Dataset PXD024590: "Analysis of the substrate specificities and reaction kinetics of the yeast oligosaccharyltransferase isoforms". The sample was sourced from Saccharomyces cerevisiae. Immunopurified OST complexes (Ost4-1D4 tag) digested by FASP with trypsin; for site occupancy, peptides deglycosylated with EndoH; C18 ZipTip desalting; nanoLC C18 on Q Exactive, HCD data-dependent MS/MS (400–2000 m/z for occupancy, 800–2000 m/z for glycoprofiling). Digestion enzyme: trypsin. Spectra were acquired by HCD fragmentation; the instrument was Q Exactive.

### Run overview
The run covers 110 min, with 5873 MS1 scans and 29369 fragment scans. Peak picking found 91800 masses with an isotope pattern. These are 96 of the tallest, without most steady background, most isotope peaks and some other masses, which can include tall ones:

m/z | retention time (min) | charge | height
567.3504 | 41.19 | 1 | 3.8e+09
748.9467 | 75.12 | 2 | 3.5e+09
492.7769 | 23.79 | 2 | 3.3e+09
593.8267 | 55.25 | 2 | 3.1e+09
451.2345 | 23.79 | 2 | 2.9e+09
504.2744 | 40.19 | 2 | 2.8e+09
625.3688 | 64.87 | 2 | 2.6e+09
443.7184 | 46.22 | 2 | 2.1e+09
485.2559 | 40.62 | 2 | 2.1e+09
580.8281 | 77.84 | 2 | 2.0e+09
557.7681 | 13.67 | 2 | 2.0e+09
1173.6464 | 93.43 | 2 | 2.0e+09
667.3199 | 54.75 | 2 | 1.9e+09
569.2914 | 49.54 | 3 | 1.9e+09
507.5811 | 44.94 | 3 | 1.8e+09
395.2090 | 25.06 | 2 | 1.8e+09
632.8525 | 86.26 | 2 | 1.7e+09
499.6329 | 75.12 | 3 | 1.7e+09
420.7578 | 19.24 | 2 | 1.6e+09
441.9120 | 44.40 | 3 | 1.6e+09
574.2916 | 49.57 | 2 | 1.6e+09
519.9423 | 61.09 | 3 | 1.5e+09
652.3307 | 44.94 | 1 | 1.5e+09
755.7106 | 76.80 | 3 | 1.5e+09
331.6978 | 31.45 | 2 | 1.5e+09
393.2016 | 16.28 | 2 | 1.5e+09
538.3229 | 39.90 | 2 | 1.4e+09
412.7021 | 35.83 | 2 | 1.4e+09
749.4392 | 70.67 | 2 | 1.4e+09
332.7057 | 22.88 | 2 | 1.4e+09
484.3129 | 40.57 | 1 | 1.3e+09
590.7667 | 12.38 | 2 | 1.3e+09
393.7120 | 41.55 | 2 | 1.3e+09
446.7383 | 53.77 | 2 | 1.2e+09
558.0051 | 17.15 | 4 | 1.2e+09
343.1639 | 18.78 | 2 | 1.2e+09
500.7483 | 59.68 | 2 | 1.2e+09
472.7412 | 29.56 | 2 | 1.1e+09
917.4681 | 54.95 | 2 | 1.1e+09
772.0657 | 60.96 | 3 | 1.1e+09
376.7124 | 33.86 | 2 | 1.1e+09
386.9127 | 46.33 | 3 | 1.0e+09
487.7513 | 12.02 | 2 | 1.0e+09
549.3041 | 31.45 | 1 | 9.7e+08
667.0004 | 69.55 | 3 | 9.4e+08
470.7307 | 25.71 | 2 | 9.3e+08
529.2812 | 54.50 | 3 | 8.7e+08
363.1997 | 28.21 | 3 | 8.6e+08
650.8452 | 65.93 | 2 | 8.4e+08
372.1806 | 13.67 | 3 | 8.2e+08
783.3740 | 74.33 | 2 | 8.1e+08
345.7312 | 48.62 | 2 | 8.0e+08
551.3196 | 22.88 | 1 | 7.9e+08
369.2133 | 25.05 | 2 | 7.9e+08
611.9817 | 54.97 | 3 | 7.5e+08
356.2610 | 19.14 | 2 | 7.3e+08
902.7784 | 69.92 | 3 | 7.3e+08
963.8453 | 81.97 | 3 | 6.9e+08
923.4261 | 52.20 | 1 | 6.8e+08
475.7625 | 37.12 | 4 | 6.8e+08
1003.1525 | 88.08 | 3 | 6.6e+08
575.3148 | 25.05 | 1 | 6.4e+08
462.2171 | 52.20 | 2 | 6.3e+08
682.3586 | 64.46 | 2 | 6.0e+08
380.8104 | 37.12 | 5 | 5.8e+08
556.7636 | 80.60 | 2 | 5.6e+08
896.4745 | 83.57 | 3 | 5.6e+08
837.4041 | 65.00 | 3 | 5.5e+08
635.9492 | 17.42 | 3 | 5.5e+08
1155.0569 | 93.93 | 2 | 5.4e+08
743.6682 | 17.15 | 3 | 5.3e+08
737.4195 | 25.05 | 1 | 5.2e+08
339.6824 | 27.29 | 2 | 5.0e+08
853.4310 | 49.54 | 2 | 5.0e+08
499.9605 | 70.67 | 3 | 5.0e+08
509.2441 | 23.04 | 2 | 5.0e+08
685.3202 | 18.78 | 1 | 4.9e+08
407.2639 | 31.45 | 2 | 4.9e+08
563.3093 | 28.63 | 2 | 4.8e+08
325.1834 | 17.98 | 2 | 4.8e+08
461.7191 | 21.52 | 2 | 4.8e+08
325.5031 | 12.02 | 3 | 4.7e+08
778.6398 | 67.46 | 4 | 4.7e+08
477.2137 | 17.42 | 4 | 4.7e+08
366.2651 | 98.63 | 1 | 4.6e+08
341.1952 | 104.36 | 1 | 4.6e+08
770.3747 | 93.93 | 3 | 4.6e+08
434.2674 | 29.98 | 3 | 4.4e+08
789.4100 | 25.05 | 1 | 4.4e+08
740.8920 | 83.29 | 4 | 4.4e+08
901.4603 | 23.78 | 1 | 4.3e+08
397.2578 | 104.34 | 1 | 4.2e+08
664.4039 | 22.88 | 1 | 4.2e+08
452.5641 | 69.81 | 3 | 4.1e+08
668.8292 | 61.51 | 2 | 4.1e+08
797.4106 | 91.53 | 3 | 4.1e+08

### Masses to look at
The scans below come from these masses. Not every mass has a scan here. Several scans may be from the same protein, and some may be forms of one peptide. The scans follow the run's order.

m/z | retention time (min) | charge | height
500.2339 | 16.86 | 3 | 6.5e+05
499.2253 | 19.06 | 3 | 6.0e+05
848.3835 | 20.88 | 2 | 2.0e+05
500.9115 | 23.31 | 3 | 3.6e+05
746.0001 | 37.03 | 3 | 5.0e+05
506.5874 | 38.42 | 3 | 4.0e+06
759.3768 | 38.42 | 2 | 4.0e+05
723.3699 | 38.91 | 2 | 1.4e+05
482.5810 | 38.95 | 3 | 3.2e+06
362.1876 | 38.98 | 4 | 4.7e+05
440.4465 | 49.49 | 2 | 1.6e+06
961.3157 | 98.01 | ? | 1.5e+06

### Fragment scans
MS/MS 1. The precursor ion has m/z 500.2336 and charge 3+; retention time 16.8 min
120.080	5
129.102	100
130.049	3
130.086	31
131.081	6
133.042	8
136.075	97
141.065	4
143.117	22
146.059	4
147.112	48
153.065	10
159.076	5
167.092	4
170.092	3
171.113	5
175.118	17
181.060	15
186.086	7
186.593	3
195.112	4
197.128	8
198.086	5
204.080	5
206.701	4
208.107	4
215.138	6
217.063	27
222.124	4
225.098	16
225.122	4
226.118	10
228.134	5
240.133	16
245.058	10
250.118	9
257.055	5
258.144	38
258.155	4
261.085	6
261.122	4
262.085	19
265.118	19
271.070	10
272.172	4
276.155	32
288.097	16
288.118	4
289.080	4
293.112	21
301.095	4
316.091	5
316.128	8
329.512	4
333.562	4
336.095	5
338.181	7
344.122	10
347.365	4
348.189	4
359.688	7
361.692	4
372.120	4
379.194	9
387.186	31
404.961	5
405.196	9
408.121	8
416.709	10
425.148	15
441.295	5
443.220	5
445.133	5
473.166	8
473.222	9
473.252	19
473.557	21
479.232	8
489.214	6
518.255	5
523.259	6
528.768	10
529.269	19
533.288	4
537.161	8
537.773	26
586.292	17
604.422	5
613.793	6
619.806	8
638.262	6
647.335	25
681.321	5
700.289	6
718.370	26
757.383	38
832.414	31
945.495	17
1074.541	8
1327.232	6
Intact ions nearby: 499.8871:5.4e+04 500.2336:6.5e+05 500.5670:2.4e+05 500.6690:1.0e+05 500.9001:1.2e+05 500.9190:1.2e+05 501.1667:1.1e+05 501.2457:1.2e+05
Putative IDs:
1. M(ox)NYELNANKEEK	0.99
Protein: Uncharacterized membrane protein YGR026W (YGR026W, P53217)
Annotated peaks: y1-H2O at 129.102, y1-NH3 at 130.086, imm(Y) at 136.075, y1 at 147.112, internal NA at 186.086, b2-CH4SO at 198.086, internal LN at 228.134, b2-NH3 at 245.058, y2-H2O at 258.144, b2 at 262.085, internal YE-CO at 265.118, y2 at 276.155, internal YE at 293.112, y6^2 at 359.688, y3-H2O at 387.186, y3 at 405.196, b3-NH3 at 408.121, y7^2 at 416.709, b3 at 425.148, internal ANKE at 443.220, y8^2 at 473.252, y9-H2O^2 at 528.768, y4 at 533.288, b4-NH3 at 537.161, y9^2 at 537.773, y5 at 647.335, y6 at 718.370, y7 at 832.414, y8 at 945.495, y9 at 1074.541

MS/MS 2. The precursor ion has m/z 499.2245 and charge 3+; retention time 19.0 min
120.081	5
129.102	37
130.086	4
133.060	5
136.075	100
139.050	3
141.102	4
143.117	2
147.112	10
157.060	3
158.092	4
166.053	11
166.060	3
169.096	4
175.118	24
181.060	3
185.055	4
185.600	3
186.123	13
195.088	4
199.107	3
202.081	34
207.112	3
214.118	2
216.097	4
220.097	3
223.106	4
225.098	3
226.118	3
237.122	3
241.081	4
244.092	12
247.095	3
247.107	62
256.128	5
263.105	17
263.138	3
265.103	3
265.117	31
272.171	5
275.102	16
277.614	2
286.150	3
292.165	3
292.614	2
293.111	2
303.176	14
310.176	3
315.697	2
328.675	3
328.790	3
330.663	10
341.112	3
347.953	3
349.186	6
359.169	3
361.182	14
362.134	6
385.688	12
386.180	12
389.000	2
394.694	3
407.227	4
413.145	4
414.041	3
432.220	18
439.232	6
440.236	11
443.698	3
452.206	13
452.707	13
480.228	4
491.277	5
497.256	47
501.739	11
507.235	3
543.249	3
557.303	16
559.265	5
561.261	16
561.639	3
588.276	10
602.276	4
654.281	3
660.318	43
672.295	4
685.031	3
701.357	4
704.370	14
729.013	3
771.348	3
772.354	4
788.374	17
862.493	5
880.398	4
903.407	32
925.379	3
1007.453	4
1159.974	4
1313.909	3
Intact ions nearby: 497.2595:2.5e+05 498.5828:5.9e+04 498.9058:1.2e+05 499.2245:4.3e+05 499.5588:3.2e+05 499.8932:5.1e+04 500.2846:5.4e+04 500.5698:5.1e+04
Putative IDs:
1. EYSNVDQYGHQR	0.99
Protein: Uncharacterized transporter YNL095C (YNL095C, P53932)
Annotated peaks: imm(Y) at 136.075, y1-NH3 at 158.092, y1 at 175.118, internal NV-CO at 186.123, internal GH at 195.088, internal SN at 202.081, internal NV at 214.118, internal DQ-CO at 216.097, internal DQ at 244.092, a2 at 265.117, b2-H2O at 275.102, y2-NH3 at 286.150, b2 at 293.111, y2 at 303.176, y5^2 at 330.663, b3-H2O at 362.134, y6-NH3^2 at 386.180, y6^2 at 394.694, y3 at 440.236, y7^2 at 452.206, y7^2 13C at 452.707, y4-NH3 at 480.228, y4 at 497.256, y8^2 at 501.739, y10^2 at 602.276, y5 at 660.318, y6-NH3 at 771.348, y6 at 788.374, y7 at 903.407

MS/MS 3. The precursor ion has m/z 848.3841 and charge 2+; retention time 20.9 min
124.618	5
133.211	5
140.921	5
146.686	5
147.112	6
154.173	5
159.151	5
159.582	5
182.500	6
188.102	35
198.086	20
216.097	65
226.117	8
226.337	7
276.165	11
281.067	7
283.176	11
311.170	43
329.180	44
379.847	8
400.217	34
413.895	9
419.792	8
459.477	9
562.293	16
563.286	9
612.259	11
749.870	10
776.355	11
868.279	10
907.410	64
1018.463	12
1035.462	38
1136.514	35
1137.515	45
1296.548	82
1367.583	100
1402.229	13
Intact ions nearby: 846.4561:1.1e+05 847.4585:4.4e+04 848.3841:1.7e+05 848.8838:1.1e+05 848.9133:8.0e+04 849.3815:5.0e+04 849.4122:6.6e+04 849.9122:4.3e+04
Putative IDs:
1. NTIAC(cam)TQSEESQATR	0.99
Protein: Uncharacterized transporter YNL095C (YNL095C, P53932)
Annotated peaks: a2 at 188.102, b2-H2O at 198.086, b2 at 216.097, y2 at 276.165, b3-H2O at 311.170, b3 at 329.180, b4 at 400.217, y5 at 562.293, y8 at 907.410, y9 at 1035.462, y10 at 1136.514, y10 13C at 1137.515, y11 at 1296.548, y12 at 1367.583

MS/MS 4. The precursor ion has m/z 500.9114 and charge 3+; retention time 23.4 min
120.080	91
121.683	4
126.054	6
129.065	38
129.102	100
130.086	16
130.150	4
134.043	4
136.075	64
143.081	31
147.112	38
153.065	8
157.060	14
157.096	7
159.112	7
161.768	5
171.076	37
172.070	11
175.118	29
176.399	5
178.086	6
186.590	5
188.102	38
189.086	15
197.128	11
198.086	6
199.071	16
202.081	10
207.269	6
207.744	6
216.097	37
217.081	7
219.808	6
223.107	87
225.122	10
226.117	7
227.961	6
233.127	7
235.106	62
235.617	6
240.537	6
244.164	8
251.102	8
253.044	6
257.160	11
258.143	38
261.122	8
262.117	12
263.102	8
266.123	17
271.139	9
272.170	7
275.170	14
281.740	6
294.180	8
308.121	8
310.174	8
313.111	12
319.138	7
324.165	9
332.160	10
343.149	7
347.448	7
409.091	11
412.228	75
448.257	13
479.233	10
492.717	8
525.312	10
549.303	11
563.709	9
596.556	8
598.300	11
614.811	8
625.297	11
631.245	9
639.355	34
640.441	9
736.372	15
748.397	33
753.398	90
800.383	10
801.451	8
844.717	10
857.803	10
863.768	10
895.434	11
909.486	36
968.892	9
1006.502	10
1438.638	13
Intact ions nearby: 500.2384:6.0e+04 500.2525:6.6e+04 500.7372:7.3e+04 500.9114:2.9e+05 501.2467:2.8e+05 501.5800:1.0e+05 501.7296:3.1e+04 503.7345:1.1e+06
Putative IDs:
1. NTDFNGVNNIHQK	0.99
Protein: Transcription factor SFP1 (SFP1, P32432)
Annotated peaks: imm(F) at 120.080, y1-H2O at 129.102, y1-NH3 at 130.086, y1 at 147.112, a2 at 188.102, b2-H2O at 198.086, b2-NH3 at 199.071, b2 at 216.097, y2-H2O at 257.160, y2-NH3 at 258.143, internal NGV at 271.139, y2 at 275.170, b3-H2O at 313.111, internal FNG at 319.138, y3 at 412.228, internal NNIH at 479.233, y4 at 525.312, b6-H2O at 631.245, y5 at 639.355, y6-NH3 at 736.372, y6 at 753.398, y8 at 909.486, y9-NH3 at 1006.502

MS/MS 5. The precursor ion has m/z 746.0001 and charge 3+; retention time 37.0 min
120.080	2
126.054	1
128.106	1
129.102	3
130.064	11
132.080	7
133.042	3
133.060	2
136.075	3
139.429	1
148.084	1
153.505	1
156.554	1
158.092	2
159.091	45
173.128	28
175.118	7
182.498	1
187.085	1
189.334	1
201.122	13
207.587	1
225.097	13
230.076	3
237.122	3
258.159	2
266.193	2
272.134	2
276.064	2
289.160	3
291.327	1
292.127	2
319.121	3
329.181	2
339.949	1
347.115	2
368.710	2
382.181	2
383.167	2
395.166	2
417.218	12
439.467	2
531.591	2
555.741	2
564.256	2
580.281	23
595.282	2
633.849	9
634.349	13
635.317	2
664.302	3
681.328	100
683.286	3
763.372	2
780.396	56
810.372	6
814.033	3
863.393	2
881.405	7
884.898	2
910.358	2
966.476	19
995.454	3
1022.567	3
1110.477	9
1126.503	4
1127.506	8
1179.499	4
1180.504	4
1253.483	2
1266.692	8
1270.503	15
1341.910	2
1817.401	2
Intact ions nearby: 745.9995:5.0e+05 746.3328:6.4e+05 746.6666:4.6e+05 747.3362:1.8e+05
Putative IDs:
1. TVQEHNTANDC(cam)WVTYQNR	0.99
Protein: Ceramide very long chain fatty acid hydroxylase SCS7 (SCS7, Q03529)
Annotated peaks: imm(C(cam)) at 133.042, imm(Y) at 136.075, y1-NH3 at 158.092, imm(W) at 159.091, a2 at 173.128, y1 at 175.118, b2 at 201.122, internal ND at 230.076, y2-NH3 at 272.134, internal DC(cam) at 276.064, y2 at 289.160, internal YQ at 292.127, internal C(cam)W-CO at 319.121, b3 at 329.181, internal C(cam)W at 347.115, internal QEH at 395.166, y3 at 417.218, b10^2 at 555.741, y4 at 580.281, b5 at 595.282, y5-NH3 at 664.302, y5 at 681.328, y6-NH3 at 763.372, y6 at 780.396, b7 at 810.372, b8-H2O at 863.393, b8 at 881.405, y7 at 966.476, b9 at 995.454, b10 at 1110.477, y8 at 1126.503, b11-NH3 at 1253.483, b11 at 1270.503

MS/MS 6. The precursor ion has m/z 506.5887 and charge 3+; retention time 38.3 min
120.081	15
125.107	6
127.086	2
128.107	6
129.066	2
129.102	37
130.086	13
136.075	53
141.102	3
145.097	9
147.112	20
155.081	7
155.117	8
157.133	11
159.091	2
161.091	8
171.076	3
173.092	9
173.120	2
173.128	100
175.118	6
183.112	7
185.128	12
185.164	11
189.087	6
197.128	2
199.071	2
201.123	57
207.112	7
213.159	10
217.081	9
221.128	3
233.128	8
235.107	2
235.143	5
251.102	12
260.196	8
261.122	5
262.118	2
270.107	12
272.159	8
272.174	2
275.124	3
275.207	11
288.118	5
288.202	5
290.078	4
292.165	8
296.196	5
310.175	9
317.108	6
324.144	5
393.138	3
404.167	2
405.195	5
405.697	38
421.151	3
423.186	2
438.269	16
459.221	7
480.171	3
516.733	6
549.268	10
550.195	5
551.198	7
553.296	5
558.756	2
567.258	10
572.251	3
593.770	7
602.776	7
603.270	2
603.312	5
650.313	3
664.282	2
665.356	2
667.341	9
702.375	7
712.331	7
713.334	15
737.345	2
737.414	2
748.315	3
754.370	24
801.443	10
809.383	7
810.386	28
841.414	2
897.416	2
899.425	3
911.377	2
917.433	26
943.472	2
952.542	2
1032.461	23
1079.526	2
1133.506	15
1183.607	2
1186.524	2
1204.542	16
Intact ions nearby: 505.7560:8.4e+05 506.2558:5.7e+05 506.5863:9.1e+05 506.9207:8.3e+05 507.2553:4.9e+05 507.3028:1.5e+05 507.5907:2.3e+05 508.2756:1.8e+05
Putative IDs:
1. LSIATDYSNDYKK	0.99
Protein: Ceramide very long chain fatty acid hydroxylase SCS7 (SCS7, Q03529)
Annotated peaks: y1-H2O at 129.102, y1-NH3 at 130.086, imm(Y) at 136.075, internal AT-CO at 145.097, y1 at 147.112, internal AT-H2O at 155.081, internal IA-CO at 157.133, internal AT at 173.092, a2 at 173.128, b2-H2O at 183.112, internal IA at 185.128, internal TD-CO at 189.087, internal TD-H2O at 199.071, b2 at 201.123, internal TD at 217.081, internal YS at 251.102, internal ATD-H2O at 270.107, internal SIA at 272.159, y2 at 275.207, internal ATD at 288.118, internal YK at 292.165, b3-H2O at 296.196, internal SND at 317.108, internal NDY at 393.138, y3 at 438.269, y7^2 at 459.221, internal DYSN at 480.171, y8^2 at 516.733, y4 at 553.296, y9^2 at 567.258, y10-H2O^2 at 593.770, y10^2 at 602.776, y5-NH3 at 650.313, y5 at 667.341, y6-NH3 at 737.345, y6 at 754.370, y7-H2O at 899.425, y7 at 917.433, y8 at 1032.461, y9 at 1133.506, y10-H2O at 1186.524, y10 at 1204.542

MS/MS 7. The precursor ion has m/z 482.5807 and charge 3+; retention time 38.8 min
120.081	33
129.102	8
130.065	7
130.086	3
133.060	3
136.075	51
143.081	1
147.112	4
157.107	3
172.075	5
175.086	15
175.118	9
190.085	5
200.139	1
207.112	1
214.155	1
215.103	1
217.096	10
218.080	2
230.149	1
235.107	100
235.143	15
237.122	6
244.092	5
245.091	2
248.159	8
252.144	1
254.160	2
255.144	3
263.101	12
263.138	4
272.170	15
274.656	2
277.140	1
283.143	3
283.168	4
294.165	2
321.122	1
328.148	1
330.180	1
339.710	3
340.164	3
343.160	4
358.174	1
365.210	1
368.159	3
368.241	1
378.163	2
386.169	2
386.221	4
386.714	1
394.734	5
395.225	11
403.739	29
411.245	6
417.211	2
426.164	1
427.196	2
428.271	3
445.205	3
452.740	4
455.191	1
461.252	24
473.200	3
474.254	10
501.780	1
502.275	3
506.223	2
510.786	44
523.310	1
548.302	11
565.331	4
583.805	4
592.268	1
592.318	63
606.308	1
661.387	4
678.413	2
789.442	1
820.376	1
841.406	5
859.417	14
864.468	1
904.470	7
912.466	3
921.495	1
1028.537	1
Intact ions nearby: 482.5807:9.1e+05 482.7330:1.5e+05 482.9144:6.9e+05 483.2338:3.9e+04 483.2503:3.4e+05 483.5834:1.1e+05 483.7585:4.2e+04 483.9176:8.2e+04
Putative IDs:
1. DFYVDQIHRPR	0.99
Protein: Ceramide very long chain fatty acid hydroxylase SCS7 (SCS7, Q03529)
Annotated peaks: imm(F) at 120.081, imm(Y) at 136.075, y1-H2O at 157.107, y1 at 175.118, internal VD at 215.103, a2 at 235.107, internal YV-CO at 235.143, internal DQ at 244.092, b2-H2O at 245.091, y2-H2O at 254.160, y2-NH3 at 255.144, b2 at 263.101, internal YV at 263.138, y2 at 272.170, y4-NH3^2 at 274.656, y4^2 at 283.168, internal HR at 294.165, y5^2 at 339.710, internal VDQ at 343.160, internal YVD at 378.163, y6-NH3^2 at 395.225, y6^2 at 403.739, y3-NH3 at 411.245, b3 at 426.164, y3 at 428.271, y7-NH3^2 at 452.740, y7^2 at 461.252, y8-H2O^2 at 501.780, y8-NH3^2 at 502.275, internal YVDQ at 506.223, y8^2 at 510.786, y4-NH3 at 548.302, y4 at 565.331, y9-NH3^2 at 583.805, y9^2 at 592.318, y5-NH3 at 661.387, y5 at 678.413, y6-NH3 at 789.442, y7-NH3 at 904.470, y7 at 921.495

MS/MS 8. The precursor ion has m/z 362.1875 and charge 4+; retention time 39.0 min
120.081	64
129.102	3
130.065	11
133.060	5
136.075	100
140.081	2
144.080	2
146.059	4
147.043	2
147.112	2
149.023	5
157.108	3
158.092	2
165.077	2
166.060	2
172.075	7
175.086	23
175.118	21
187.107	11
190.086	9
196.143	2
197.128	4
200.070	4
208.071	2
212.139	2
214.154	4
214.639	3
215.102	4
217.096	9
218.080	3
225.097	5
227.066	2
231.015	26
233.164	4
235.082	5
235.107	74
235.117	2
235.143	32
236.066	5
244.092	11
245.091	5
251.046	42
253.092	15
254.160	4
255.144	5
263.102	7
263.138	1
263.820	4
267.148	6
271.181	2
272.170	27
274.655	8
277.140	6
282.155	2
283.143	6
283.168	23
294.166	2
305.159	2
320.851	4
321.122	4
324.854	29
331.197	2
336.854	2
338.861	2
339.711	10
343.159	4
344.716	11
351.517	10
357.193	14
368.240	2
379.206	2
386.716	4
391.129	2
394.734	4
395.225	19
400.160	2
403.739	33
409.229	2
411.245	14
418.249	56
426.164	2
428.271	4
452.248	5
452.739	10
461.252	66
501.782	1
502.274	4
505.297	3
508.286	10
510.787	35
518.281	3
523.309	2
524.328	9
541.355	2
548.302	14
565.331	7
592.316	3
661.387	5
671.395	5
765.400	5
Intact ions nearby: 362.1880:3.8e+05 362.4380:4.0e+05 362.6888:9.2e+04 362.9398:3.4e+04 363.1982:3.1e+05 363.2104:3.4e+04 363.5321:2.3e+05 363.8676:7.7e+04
The same neutral mass as scan 7, at another charge and at about the same time. Shared peaks include that scan's y3, y4, y4^2, y5^2, y6^2, y7^2, y8^2 and y9^2.
Putative IDs:
1. DFYVDQIHRPR	0.99
Protein: Ceramide very long chain fatty acid hydroxylase SCS7 (SCS7, Q03529)
Annotated peaks: imm(F) at 120.081, imm(Y) at 136.075, y1-H2O at 157.108, y1-NH3 at 158.092, y1 at 175.118, internal VD-CO at 187.107, y3^2 at 214.639, internal VD at 215.102, a2 at 235.107, internal YV-CO at 235.143, internal DQ at 244.092, b2-H2O at 245.091, y2-H2O at 254.160, y2-NH3 at 255.144, b2 at 263.102, internal YV at 263.138, y2 at 272.170, y4-NH3^2 at 274.655, y4^2 at 283.168, internal HR at 294.166, y5-NH3^2 at 331.197, y5^2 at 339.711, internal VDQ at 343.159, internal QIH at 379.206, y6-NH3^2 at 395.225, y6^2 at 403.739, y3-NH3 at 411.245, b3 at 426.164, y3 at 428.271, y7-H2O^2 at 452.248, y7-NH3^2 at 452.739, y7^2 at 461.252, y8-H2O^2 at 501.782, y8-NH3^2 at 502.274, y8^2 at 510.787, y4-NH3 at 548.302, y4 at 565.331, y9^2 at 592.316, y5-NH3 at 661.387

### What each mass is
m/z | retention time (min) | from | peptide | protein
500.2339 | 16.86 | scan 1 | M(ox)NYELNANKEEK | YGR026W
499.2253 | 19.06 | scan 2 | EYSNVDQYGHQR | YNL095C
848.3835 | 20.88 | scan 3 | NTIAC(cam)TQSEESQATR | YNL095C
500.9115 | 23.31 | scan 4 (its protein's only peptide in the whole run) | NTDFNGVNNIHQK | SFP1 (rests on one peptide)
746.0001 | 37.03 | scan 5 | TVQEHNTANDC(cam)WVTYQNR | SCS7
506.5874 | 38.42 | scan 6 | LSIATDYSNDYKK | SCS7
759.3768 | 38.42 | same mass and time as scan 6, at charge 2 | LSIATDYSNDYKK | SCS7
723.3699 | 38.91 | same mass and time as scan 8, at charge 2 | DFYVDQIHRPR | SCS7
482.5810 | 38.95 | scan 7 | DFYVDQIHRPR | SCS7
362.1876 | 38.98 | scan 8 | DFYVDQIHRPR | SCS7
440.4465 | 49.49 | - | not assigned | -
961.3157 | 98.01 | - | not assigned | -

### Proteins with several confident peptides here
- Scans 2 and 3: 2 peptides of Uncharacterized transporter YNL095C (YNL095C, P53932). These scans cover residues 270-284 and 372-383 of its 642 residues.
- Scans 5, 6, 7 and 8: 3 peptides of Ceramide very long chain fatty acid hydroxylase SCS7 (SCS7, Q03529). These scans cover residues 16-33, 132-144 and 166-176 of its 384 residues.